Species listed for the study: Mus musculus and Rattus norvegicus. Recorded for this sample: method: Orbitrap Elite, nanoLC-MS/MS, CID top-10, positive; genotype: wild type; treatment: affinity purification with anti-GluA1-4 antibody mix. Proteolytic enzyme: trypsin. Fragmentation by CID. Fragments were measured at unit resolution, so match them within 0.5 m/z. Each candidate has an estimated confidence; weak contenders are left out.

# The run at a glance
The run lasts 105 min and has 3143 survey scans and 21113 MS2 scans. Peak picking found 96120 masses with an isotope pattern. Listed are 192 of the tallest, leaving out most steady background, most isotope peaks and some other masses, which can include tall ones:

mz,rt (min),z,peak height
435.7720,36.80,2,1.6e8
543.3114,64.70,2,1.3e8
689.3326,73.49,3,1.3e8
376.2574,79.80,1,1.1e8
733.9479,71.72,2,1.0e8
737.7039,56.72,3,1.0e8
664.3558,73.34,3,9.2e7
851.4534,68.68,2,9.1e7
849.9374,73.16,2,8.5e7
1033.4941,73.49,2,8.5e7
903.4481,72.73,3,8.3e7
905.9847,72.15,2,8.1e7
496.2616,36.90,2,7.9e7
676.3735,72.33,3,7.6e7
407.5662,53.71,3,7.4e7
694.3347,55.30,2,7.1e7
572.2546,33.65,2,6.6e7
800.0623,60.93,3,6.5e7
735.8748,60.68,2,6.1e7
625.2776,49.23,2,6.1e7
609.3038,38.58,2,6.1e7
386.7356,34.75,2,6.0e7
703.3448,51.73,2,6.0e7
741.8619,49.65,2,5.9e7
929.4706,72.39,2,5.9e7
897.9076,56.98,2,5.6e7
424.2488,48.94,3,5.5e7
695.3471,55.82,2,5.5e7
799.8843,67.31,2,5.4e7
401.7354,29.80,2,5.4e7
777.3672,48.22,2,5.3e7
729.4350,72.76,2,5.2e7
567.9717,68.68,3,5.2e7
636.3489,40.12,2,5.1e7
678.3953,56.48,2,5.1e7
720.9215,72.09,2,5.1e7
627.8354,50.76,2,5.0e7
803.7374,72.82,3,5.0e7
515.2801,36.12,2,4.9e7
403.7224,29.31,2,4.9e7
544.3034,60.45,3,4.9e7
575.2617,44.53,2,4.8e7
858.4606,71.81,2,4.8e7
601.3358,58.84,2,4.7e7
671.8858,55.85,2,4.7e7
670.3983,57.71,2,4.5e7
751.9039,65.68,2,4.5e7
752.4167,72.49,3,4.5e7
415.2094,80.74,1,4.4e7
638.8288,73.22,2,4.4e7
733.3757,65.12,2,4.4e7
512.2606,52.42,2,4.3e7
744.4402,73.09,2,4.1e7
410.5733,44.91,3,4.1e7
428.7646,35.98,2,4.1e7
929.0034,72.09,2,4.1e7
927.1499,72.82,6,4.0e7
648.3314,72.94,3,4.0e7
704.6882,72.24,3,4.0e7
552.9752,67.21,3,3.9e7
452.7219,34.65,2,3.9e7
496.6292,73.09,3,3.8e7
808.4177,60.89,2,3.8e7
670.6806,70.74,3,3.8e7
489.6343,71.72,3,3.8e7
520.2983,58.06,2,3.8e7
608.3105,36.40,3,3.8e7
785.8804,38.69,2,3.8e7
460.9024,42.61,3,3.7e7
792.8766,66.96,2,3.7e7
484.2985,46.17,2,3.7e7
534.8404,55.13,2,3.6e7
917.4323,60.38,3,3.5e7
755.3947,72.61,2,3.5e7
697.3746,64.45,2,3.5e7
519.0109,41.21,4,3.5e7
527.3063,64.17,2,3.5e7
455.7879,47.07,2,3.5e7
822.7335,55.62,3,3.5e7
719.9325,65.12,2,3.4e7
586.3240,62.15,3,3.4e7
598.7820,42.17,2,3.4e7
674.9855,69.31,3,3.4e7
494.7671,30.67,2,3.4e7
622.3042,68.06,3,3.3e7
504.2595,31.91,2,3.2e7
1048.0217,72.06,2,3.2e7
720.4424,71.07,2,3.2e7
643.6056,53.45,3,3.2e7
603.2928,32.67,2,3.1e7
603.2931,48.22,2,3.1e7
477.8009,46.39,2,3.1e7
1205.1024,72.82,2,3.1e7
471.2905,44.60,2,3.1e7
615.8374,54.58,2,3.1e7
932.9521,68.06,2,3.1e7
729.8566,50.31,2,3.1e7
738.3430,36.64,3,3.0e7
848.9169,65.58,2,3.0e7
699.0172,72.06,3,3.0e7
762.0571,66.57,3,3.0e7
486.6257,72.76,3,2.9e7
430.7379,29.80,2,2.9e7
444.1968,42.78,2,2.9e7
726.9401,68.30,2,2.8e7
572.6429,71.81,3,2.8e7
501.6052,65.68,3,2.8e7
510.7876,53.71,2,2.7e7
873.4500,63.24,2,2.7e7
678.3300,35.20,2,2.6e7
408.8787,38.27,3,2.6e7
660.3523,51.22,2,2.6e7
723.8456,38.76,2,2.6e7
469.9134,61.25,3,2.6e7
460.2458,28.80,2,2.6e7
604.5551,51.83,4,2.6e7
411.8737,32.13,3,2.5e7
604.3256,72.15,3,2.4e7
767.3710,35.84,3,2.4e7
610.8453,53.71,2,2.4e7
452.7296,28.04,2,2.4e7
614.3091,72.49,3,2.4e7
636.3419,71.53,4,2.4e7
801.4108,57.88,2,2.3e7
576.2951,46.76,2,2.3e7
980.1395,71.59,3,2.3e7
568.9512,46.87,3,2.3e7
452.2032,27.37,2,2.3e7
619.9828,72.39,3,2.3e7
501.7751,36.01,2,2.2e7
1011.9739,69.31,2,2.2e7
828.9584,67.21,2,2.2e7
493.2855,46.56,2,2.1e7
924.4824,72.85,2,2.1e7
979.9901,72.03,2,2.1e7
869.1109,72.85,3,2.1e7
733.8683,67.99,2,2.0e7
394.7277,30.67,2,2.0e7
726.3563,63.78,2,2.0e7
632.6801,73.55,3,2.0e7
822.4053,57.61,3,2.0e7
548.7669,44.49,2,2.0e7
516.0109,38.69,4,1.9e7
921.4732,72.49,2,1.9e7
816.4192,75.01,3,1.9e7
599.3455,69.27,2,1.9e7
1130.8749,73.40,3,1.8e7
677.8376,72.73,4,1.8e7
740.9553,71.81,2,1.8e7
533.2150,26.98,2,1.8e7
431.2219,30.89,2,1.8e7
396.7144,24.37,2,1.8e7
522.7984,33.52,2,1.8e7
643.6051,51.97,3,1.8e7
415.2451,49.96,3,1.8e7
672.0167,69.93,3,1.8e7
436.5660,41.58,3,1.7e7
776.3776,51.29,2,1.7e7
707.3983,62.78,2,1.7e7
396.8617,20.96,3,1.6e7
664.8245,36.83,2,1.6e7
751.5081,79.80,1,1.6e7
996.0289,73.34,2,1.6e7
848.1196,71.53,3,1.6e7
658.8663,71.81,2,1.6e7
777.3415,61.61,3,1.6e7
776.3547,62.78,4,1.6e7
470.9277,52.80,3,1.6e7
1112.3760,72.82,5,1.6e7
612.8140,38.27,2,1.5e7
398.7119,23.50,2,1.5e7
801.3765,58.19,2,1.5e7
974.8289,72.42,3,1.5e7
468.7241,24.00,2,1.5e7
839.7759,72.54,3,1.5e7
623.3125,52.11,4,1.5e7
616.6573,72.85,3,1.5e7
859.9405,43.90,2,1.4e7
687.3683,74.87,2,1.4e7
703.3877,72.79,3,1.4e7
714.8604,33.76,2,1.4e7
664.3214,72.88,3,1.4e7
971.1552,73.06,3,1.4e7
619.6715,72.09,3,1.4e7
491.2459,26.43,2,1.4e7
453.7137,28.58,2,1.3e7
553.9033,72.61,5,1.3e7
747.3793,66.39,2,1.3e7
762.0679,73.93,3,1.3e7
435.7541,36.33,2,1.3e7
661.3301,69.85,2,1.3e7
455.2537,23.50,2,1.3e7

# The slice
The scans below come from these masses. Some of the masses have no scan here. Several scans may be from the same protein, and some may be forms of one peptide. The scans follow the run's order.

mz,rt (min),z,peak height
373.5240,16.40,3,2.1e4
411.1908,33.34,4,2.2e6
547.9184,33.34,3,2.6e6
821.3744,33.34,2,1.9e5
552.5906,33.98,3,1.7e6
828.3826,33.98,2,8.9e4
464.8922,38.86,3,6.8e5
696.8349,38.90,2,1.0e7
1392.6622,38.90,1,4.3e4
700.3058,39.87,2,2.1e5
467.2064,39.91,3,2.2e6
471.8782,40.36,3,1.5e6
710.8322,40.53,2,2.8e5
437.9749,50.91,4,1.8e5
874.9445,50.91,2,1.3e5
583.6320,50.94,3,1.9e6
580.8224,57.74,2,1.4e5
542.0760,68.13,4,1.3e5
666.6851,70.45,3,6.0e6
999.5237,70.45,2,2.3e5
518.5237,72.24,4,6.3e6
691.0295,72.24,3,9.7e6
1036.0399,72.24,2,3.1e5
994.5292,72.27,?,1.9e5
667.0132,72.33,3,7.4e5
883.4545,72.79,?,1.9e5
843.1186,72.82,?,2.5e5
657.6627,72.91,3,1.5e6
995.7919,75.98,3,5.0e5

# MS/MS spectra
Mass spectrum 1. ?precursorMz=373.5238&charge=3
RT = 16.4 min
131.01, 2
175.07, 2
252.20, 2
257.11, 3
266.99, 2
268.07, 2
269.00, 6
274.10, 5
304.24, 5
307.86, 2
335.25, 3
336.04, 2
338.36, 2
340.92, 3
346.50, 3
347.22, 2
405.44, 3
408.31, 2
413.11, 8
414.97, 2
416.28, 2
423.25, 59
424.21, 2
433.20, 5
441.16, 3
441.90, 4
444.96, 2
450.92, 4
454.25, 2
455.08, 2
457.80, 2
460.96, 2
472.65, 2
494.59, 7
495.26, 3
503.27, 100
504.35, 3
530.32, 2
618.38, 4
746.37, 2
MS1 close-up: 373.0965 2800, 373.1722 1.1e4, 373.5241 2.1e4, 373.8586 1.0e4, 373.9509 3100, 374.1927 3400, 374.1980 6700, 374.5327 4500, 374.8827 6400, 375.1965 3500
Labelled peaks: 175.07 [y1]; 304.24 [y2]; 433.20 [y3]; 618.38 [y5]; 746.37 [y6]; 423.25 [y7++]; 503.27 [y8++]; 274.10 [b2]
Interpretation: IC[Carbamidomethyl]VQGKEER (0.95)
Source protein: Unconventional myosin-VI (Myo6, Q64331)

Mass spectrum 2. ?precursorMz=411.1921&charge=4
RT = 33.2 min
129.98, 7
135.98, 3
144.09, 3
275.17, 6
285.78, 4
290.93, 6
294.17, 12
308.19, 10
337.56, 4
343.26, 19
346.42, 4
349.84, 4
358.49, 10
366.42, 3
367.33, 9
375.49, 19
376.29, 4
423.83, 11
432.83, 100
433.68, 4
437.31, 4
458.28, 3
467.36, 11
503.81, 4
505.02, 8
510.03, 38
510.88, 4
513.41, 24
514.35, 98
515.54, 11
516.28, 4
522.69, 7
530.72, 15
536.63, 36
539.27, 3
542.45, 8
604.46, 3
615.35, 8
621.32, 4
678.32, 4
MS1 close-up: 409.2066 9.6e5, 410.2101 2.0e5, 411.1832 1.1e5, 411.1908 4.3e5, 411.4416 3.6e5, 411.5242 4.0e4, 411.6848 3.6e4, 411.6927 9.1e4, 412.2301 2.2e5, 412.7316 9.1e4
Labelled peaks: 275.17 [y3]; 621.32 [y6]; 375.49 [y7++]; 432.83 [y8++]; 514.35 [y9++]; 343.26 [y9+++]; 467.36 [y11+++]; 510.03 [y12+++]; 615.35 [b4]; 308.19 [b4++]; 604.46 [b9++]; 423.83 [y8-H2O++]; 530.72 [b8-H2O++]; 135.98 [imm. Y]
Interpretation: NKWWYDKGEC[Carbamidomethyl]GAK (0.99)
Source protein: a variant or close relative of Glutamate receptor 2 (Gria2, P23819)

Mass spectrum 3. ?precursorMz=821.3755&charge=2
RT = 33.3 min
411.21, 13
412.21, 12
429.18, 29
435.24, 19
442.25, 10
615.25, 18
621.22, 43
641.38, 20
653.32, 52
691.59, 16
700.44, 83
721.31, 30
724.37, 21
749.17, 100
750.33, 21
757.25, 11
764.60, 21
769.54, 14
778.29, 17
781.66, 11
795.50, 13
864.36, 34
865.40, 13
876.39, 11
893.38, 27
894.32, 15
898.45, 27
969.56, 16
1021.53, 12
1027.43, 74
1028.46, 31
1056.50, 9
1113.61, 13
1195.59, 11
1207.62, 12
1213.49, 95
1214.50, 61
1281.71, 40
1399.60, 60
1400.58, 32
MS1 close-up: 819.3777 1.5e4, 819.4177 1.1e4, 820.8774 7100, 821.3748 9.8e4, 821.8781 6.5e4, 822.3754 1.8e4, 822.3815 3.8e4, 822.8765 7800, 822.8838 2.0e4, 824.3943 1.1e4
Labelled peaks: 435.24 [y4]; 621.22 [y6]; 749.17 [y7]; 864.36 [y8]; 1027.43 [y9]; 1213.49 [y10]; 1399.60 [y11]; 700.44 [y11++]; 764.60 [y12++]; 429.18 [b3]; 615.25 [b4]; 778.29 [b5]; 893.38 [b6]; 1021.53 [b7]; 1207.62 [b9]; 411.21 [b3-H2O]; 876.39 [b6-NH3]; 865.40 [y8 13C]; 894.32 [b6 13C]; 1028.46 [y9 13C]; 1214.50 [y10 13C]; 1400.58 [y11 13C]
Interpretation: NKWWYDKGEC[Carbamidomethyl]GAK (0.99)
Source protein: a variant or close relative of Glutamate receptor 2 (Gria2, P23819)

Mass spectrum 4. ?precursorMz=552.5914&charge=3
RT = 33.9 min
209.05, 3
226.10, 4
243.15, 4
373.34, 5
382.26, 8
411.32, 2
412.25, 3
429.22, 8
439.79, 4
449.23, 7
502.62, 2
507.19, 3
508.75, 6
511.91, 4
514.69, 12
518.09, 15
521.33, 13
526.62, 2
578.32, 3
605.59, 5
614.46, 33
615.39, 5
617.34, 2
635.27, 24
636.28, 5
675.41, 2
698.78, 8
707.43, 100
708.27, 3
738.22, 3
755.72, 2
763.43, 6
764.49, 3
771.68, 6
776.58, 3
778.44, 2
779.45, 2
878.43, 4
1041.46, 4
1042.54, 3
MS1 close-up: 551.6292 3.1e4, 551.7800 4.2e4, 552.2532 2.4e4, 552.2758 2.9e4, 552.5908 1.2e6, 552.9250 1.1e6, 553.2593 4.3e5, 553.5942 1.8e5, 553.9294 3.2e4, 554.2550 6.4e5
Relative to scan 2, the neutral mass is about 14.01 Da heavier. Moved by the same mass, divided by the ion's charge: scan 2's y6 to 635.27, y7++ to 382.26, y8++ to 439.79, y9++ to 521.33, y12+++ to 514.69.
Labelled peaks: 449.23 [y4]; 578.32 [y5]; 635.27 [y6]; 763.43 [y7]; 382.26 [y7++]; 878.43 [y8]; 439.79 [y8++]; 1041.46 [y9]; 521.33 [y9++]; 614.46 [y10++]; 707.43 [y11++]; 514.69 [y12+++]; 243.15 [b2]; 429.22 [b3]; 778.44 [b5]; 226.10 [b2-NH3]; 411.32 [b3-H2O]; 412.25 [b3-NH3]; 698.78 [y11-NH3++ or y11-H2O++]; 636.28 [y6 13C]; 764.49 [y7 13C]; 1042.54 [y9 13C]
Interpretation: NKWWYDKGEC[Propionamide]GAK (0.70)
Source protein: a variant or close relative of Glutamate receptor 2 (Gria2, P23819), if the peptide is right

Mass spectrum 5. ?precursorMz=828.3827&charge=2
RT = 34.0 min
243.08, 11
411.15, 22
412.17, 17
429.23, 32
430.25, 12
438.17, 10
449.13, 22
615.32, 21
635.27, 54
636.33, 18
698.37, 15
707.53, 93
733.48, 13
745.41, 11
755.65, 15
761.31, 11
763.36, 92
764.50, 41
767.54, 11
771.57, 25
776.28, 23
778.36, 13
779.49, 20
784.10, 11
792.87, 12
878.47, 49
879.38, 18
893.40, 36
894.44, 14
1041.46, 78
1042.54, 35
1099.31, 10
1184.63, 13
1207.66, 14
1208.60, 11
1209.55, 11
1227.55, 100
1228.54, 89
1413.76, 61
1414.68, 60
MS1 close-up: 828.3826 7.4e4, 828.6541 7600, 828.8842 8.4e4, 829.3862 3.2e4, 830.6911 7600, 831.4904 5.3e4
Relative to scan 3, the neutral mass is about 14.01 Da heavier. Shared peaks include scan 3's b3, b4, b5, b6 and b9. Shifted by that mass: that scan's y4 to 449.13, y6 to 635.27, y7 to 763.36, y8 to 878.47, y9 to 1041.46.
Labelled peaks: 449.13 [y4]; 635.27 [y6]; 763.36 [y7]; 878.47 [y8]; 1041.46 [y9]; 1227.55 [y10]; 1413.76 [y11]; 707.53 [y11++]; 771.57 [y12++]; 243.08 [b2]; 429.23 [b3]; 615.32 [b4]; 778.36 [b5]; 893.40 [b6]; 1207.66 [b9]; 745.41 [y7-H2O]; 698.37 [y11-H2O++]; 411.15 [b3-H2O]; 761.31 [b5-NH3]; 430.25 [b3 13C]; 636.33 [y6 13C]; 764.50 [y7 13C]; 879.38 [y8 13C]; 894.44 [b6 13C]; 1042.54 [y9 13C]; 1208.60 [b9 13C]; 1228.54 [y10 13C]; 1414.68 [y11 13C]
Interpretation: NKWWYDKGEC[Propionamide]GAK (0.70)
Source protein: a variant or close relative of Glutamate receptor 2 (Gria2, P23819), if the peptide is right

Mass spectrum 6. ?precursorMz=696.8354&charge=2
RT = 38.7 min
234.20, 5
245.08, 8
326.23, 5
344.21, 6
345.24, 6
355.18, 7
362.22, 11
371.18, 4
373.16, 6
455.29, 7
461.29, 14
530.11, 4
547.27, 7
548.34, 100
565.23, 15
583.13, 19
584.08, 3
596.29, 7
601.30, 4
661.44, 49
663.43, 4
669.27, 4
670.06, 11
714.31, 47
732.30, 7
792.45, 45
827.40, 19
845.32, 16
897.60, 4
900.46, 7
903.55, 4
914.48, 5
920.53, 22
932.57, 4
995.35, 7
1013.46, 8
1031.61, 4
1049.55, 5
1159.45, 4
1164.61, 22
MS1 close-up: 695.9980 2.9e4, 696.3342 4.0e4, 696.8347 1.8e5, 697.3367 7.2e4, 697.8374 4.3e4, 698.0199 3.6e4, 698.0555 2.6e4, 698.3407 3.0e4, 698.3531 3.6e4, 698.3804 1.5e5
Labelled peaks: 234.20 [y2]; 362.22 [y3]; 461.29 [y4]; 548.34 [y5]; 661.44 [y6]; 792.45 [y7]; 920.53 [y8]; 1049.55 [y9]; 1164.61 [y10]; 601.30 [b5]; 732.30 [b6]; 845.32 [b7]; 932.57 [b8]; 1159.45 [b10]; 903.55 [y8-NH3]; 326.23 [b3-H2O]; 455.29 [b4-H2O]; 714.31 [b6-H2O]; 827.40 [b7-H2O]; 914.48 [b8-H2O]; 1013.46 [b9-H2O]; 583.13 [y10++ or b5-H2O]
Interpretation: EVDEQMLSVQSK (0.99)
Source protein: Tubulin beta-4A chain (Tubb4a, Q9D6F9)

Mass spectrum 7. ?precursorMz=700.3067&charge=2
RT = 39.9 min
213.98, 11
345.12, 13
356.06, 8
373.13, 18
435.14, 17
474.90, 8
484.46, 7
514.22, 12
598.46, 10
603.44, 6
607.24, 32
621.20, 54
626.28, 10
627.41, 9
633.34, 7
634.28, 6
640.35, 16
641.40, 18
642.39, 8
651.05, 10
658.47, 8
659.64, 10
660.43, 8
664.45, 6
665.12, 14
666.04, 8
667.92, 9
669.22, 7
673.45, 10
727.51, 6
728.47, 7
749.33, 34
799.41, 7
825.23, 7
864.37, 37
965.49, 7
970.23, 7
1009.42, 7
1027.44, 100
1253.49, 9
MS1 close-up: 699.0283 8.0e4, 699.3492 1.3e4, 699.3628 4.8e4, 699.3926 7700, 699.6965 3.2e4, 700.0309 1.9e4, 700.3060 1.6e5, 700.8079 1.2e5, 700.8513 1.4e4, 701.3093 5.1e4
Compared with scan 3, the neutral mass is about 242.14 Da lighter. The peaks in common include scan 3's y4, y6, y7, y8 and y9. Shifted by that mass: that scan's b4 to 373.13 (b2 here), b6 to 651.05 (b4 here), b9 to 965.49 (b7 here).
Labelled peaks: 435.14 [y4]; 621.20 [y6]; 749.33 [y7]; 864.37 [y8]; 1027.44 [y9]; 514.22 [y9++]; 607.24 [y10++]; 373.13 [b2]; 651.05 [b4]; 965.49 [b7]; 1253.49 [b10]; 1009.42 [y9-H2O]; 598.46 [y10-H2O++]; 633.34 [b4-H2O]; 345.12 [a2]
Interpretation: WWYDKGEC[Carbamidomethyl]GAK (0.99)
Source protein: a variant or close relative of Glutamate receptor 2 (Gria2, P23819)

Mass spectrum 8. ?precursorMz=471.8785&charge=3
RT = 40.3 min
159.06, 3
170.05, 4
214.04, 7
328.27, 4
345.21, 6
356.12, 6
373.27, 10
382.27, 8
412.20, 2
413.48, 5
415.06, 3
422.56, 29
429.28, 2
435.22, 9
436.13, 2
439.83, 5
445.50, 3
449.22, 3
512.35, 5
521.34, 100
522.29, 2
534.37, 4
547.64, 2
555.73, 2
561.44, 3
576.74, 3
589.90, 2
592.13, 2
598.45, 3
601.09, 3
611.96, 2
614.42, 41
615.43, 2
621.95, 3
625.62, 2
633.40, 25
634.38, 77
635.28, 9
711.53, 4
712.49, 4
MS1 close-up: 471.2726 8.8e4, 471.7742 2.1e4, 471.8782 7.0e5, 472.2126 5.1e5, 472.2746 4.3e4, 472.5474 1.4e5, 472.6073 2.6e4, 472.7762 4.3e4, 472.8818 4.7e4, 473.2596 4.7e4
Against scan 7, this peptide measures about 14.01 Da heavier. Moved by the same mass, divided by the ion's charge: scan 7's y4 to 449.22, y9++ to 521.34, y10++ to 614.42.
Labelled peaks: 449.22 [y4]; 382.27 [y7++]; 439.83 [y8++]; 521.34 [y9++]; 614.42 [y10++]; 634.38 [b10++]; 633.40 [b4-H2O]; 345.21 [a2]; 373.27 [b2 or y7-H2O++]
Interpretation: WWYDKGEC[Propionamide]GAK (0.65)
Source protein: a variant or close relative of Glutamate receptor 2 (Gria2, P23819), if the peptide is right

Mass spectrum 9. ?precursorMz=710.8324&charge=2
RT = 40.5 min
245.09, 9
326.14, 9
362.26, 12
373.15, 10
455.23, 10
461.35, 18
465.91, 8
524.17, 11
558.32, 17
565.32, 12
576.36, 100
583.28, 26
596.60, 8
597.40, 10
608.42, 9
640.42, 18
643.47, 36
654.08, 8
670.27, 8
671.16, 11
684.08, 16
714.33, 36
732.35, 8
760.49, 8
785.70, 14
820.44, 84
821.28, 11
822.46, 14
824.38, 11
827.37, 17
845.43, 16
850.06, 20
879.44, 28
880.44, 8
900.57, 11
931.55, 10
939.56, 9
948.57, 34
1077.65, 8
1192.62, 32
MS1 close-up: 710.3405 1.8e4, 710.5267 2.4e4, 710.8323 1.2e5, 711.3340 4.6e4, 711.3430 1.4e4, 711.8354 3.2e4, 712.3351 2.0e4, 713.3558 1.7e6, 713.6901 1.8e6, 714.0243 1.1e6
Compared with scan 6, this peptide measures about 27.99 Da heavier. Recurring here: scan 6's b6, b7, y3 and y4. Shifted by that mass: that scan's y5 to 576.36, y7 to 820.44, y8 to 948.57, y9 to 1077.65, y10 to 1192.62.
Labelled peaks: 362.26 [y3]; 461.35 [y4]; 576.36 [y5]; 820.44 [y7]; 948.57 [y8]; 1077.65 [y9]; 1192.62 [y10]; 596.60 [y10++]; 732.35 [b6]; 845.43 [b7]; 558.32 [y5-H2O]; 931.55 [y8-NH3]; 465.91 [y8-H2O++]; 326.14 [b3-H2O]; 455.23 [b4-H2O]; 583.28 [b5-H2O]; 714.33 [b6-H2O]; 827.37 [b7-H2O]; 821.28 [y7 13C]
Interpretation: EVDEQMLS[Formyl]VQSK (0.85)
Source protein: Tubulin beta-4A chain (Tubb4a, Q9D6F9)

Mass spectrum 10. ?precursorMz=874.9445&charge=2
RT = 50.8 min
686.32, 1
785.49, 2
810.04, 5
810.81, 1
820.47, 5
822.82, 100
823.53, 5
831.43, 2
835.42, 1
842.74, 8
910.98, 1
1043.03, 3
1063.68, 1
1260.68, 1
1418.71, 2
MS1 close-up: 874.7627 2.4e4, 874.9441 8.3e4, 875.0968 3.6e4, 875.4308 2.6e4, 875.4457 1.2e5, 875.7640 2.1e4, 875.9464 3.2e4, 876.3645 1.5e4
Labelled peaks: 1418.71 [b12]; 831.43 [b7-H2O]
Interpretation: KLDESIYDVAFHPSK (0.90)
Source protein: Striatin-3 (Strn3, Q9ERG2)

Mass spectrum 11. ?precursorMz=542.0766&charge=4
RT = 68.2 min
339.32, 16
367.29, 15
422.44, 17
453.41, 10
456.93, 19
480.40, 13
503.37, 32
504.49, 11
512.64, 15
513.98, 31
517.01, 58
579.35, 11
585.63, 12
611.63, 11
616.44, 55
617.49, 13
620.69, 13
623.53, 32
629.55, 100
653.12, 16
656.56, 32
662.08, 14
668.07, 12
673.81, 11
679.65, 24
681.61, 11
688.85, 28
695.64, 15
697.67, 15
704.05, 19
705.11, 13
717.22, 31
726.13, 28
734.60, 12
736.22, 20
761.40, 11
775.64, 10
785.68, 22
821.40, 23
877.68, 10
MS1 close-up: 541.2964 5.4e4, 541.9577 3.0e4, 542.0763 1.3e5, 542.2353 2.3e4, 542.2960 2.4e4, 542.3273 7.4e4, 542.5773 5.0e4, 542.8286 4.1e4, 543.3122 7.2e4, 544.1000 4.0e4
Labelled peaks: 503.37 [y4]; 616.44 [y5]; 679.65 [y12++]; 736.22 [y13++]; 785.68 [y14++]; 821.40 [y15++]; 877.68 [y16++]; 585.63 [y16+++]; 623.53 [y17+++]; 656.56 [y18+++]; 695.64 [b7]; 697.67 [b13++]; 726.13 [b14++]; 775.64 [b15++]; 579.35 [b6-NH3]; 717.22 [b14-H2O++]; 504.49 [y4 13C]; 617.49 [y5 13C]
Interpretation: TPVNLAVLKLSEQGVLDKLK (0.99)
Source protein: a variant or close relative of Glutamate receptor 2 (Gria2, P23819)

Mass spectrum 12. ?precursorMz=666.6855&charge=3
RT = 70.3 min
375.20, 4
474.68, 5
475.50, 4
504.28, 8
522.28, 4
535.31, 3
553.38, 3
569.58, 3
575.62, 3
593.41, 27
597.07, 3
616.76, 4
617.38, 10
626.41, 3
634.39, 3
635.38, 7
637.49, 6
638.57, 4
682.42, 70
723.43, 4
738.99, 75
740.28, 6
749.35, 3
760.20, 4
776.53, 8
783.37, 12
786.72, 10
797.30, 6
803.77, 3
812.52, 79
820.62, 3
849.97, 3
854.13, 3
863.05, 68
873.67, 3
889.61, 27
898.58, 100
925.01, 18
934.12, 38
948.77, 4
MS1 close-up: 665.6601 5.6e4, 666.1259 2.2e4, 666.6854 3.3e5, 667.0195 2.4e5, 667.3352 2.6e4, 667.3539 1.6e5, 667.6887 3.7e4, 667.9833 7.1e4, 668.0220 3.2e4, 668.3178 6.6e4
Labelled peaks: 820.62 [y6]; 553.38 [y9++]; 597.07 [y10++]; 682.42 [y12++]; 738.99 [y13++]; 812.52 [y14++]; 863.05 [y15++]; 898.58 [y16++]; 934.12 [y17++]; 375.20 [b4]; 522.28 [b5]; 635.38 [b6]; 889.61 [y16-H2O++]; 593.41 [y16-H2O+++]; 925.01 [y17-H2O++]; 504.28 [b5-H2O]; 617.38 [b6-H2O or y17-H2O+++]
Interpretation: MAATFIGNSTAIQELFKR (0.99)
Source protein: Tubulin beta-4A chain (Tubb4a, Q9D6F9)

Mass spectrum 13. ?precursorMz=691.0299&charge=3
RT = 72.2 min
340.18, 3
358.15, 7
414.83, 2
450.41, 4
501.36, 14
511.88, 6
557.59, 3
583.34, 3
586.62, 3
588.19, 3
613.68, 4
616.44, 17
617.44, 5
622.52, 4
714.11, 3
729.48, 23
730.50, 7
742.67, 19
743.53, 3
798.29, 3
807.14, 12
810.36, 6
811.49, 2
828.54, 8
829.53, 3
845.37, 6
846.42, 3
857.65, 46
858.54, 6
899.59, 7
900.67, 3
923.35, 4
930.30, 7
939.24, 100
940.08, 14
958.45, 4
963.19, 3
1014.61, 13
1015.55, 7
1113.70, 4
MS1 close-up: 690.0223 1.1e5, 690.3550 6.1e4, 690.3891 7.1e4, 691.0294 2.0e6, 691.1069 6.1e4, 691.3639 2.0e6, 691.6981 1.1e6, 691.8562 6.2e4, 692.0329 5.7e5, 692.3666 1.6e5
Labelled peaks: 501.36 [y4]; 616.44 [y5]; 729.48 [y6]; 828.54 [y7]; 414.83 [y7++]; 899.59 [y8]; 450.41 [y8++]; 1014.61 [y9]; 1113.70 [y10]; 557.59 [y10++]; 714.11 [y13++]; 742.67 [y14++]; 807.14 [y15++]; 857.65 [y16++]; 939.24 [y17++]; 358.15 [b3]; 588.19 [b5]; 845.37 [b8]; 958.45 [b9]; 622.52 [b12++]; 963.19 [b18++]; 340.18 [b3-H2O]; 617.44 [y5 13C]; 730.50 [y6 13C]; 829.53 [y7 13C]; 846.42 [b8 13C]; 900.67 [y8 13C]; 1015.55 [y9 13C]
Interpretation: GHYTEGAELVDAVLDVVRK (0.99)
Source protein: Tubulin beta-4A chain (Tubb4a, Q9D6F9)

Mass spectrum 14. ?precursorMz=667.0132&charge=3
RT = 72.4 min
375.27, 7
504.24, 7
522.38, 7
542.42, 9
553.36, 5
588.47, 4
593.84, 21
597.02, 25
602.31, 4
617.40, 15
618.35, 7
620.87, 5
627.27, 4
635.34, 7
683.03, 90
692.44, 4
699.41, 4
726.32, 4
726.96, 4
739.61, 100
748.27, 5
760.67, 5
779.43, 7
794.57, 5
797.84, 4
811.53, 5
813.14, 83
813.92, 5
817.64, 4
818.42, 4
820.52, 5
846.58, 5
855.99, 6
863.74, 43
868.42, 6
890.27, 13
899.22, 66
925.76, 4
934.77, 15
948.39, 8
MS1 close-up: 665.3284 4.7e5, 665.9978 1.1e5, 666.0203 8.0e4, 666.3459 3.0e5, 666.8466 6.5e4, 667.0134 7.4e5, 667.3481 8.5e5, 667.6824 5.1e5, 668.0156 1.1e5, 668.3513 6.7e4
Against scan 12, the neutral mass is about 0.98 Da heavier. Shared peaks include scan 12's b4, b5, b6, y6, y9++ and y10++.
Labelled peaks: 820.52 [y6]; 553.36 [y9++]; 597.02 [y10++]; 683.03 [y12++]; 739.61 [y13++]; 813.14 [y14++]; 542.42 [y14+++]; 863.74 [y15++]; 899.22 [y16++]; 934.77 [y17++]; 375.27 [b4]; 522.38 [b5]; 635.34 [b6]; 890.27 [y16-H2O++]; 593.84 [y16-H2O+++]; 504.24 [b5-H2O]; 617.40 [b6-H2O]; 618.35 [b6-H2O 13C]
Interpretation: MAATFIGN[Deamidated]STAIQELFKR (0.95)
Source protein: Tubulin beta-4A chain (Tubb4a, Q9D6F9)

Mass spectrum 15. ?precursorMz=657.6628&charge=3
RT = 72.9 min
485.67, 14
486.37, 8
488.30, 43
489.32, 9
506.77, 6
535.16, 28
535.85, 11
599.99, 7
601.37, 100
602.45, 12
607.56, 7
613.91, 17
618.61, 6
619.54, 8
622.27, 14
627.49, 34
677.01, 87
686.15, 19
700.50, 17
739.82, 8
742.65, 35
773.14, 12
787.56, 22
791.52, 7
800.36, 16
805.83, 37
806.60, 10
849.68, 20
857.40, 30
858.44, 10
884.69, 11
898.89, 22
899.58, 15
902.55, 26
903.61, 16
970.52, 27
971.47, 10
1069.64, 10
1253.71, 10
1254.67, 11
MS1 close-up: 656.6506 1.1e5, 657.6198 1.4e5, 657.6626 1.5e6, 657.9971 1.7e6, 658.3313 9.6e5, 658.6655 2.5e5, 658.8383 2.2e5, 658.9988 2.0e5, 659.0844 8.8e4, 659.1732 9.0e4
Labelled peaks: 488.30 [y4]; 601.37 [y5]; 700.50 [y6]; 686.15 [b13++]; 742.65 [b14++]; 800.36 [b15++]; 849.68 [b16++]; 898.89 [b17++]; 627.49 [b12-H2O++]; 677.01 [b13-H2O++]; 489.32 [y4 13C]; 602.45 [y5 13C]
Interpretation: [Formyl]-GHYTEGAELVDAVLDVVR (0.25); else GHYT[Formyl]EGAELVDAVLDVVR (0.10)
Localization is not certain.
Source protein: Tubulin beta-4A chain (Tubb4a, Q9D6F9), if the peptide is right

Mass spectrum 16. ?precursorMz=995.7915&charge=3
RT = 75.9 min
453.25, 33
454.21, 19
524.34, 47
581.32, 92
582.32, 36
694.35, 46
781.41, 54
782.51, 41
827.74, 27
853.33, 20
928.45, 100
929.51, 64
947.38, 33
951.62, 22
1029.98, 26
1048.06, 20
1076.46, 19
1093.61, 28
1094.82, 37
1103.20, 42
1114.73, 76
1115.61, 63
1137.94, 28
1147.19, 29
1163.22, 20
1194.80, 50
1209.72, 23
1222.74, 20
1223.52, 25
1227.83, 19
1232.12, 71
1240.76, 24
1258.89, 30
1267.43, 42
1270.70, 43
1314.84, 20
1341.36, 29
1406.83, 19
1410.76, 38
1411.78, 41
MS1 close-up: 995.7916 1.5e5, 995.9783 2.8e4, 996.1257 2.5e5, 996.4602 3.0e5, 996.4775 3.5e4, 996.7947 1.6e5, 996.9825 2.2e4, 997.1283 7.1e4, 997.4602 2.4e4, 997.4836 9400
Labelled peaks: 453.25 [y3]; 524.34 [y4]; 581.32 [y5]; 694.35 [y6]; 781.41 [y7]; 928.45 [y8]; 1114.73 [y9]; 1270.70 [y22++]; 1103.20 [b19++]; 1267.43 [b23++]; 1209.72 [y10-H2O]; 1076.46 [b10-NH3]; 1223.52 [b11-NH3]; 1222.74 [b22-H2O++]; 947.38 [y16++ or b9-NH3]; 1410.76 [b13 or y12-H2O]; 582.32 [y5 13C]; 929.51 [y8 13C]; 1115.61 [y9 13C]
Interpretation: ETQSSESTNEFGIFNSLWFSLGAFMR (0.99)
Source protein: a variant or close relative of Glutamate receptor 2 (Gria2, P23819)

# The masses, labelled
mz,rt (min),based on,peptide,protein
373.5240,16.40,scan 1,IC[Carbamidomethyl]VQGKEER,Myo6
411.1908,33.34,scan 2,NKWWYDKGEC[Carbamidomethyl]GAK,a variant or close relative of Gria2
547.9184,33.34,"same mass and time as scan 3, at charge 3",NKWWYDKGEC[Carbamidomethyl]GAK,a variant or close relative of Gria2
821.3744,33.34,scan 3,NKWWYDKGEC[Carbamidomethyl]GAK,a variant or close relative of Gria2
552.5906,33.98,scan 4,NKWWYDKGEC[Propionamide]GAK (uncertain),"a variant or close relative of Gria2, if the peptide is right"
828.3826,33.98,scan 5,NKWWYDKGEC[Propionamide]GAK (uncertain),"a variant or close relative of Gria2, if the peptide is right"
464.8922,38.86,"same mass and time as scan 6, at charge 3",EVDEQMLSVQSK,Tubb4a
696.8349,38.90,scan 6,EVDEQMLSVQSK,Tubb4a
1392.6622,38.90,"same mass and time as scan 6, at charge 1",EVDEQMLSVQSK,Tubb4a
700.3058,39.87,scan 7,WWYDKGEC[Carbamidomethyl]GAK,a variant or close relative of Gria2
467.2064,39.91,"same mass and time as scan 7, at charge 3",WWYDKGEC[Carbamidomethyl]GAK,a variant or close relative of Gria2
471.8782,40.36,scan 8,WWYDKGEC[Propionamide]GAK (uncertain),"a variant or close relative of Gria2, if the peptide is right"
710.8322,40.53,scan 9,EVDEQMLS[Formyl]VQSK,Tubb4a
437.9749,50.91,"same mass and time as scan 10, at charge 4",KLDESIYDVAFHPSK,Strn3
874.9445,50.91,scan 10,KLDESIYDVAFHPSK,Strn3
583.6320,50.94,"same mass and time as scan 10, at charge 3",KLDESIYDVAFHPSK,Strn3
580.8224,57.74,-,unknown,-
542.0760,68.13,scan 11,TPVNLAVLKLSEQGVLDKLK,a variant or close relative of Gria2
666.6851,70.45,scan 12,MAATFIGNSTAIQELFKR,Tubb4a
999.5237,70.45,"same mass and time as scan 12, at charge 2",MAATFIGNSTAIQELFKR,Tubb4a
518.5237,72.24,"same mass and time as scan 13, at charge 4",GHYTEGAELVDAVLDVVRK,Tubb4a
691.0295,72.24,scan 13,GHYTEGAELVDAVLDVVRK,Tubb4a
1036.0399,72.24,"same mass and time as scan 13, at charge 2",GHYTEGAELVDAVLDVVRK,Tubb4a
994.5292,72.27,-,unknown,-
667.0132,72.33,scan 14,MAATFIGN[Deamidated]STAIQELFKR,Tubb4a
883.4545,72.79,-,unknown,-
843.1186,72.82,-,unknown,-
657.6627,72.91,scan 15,[Formyl]-GHYTEGAELVDAVLDVVR (only a guess),"Tubb4a, if the peptide is right"
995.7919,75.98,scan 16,ETQSSESTNEFGIFNSLWFSLGAFMR,a variant or close relative of Gria2

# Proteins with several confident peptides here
- Scans 2, 3, 7, 11 and 16: 4 peptides of Glutamate receptor 2 (Gria2, P23819) or of its close relatives. Scans 4, 5 and 8 may belong here too.
- Scans 6, 9, 12, 13 and 14: 3 peptides of Tubulin beta-4A chain (Tubb4a, Q9D6F9). These scans cover residues 104-122, 325-336 and 363-380 of its 444 residues. Scan 15 may belong here too.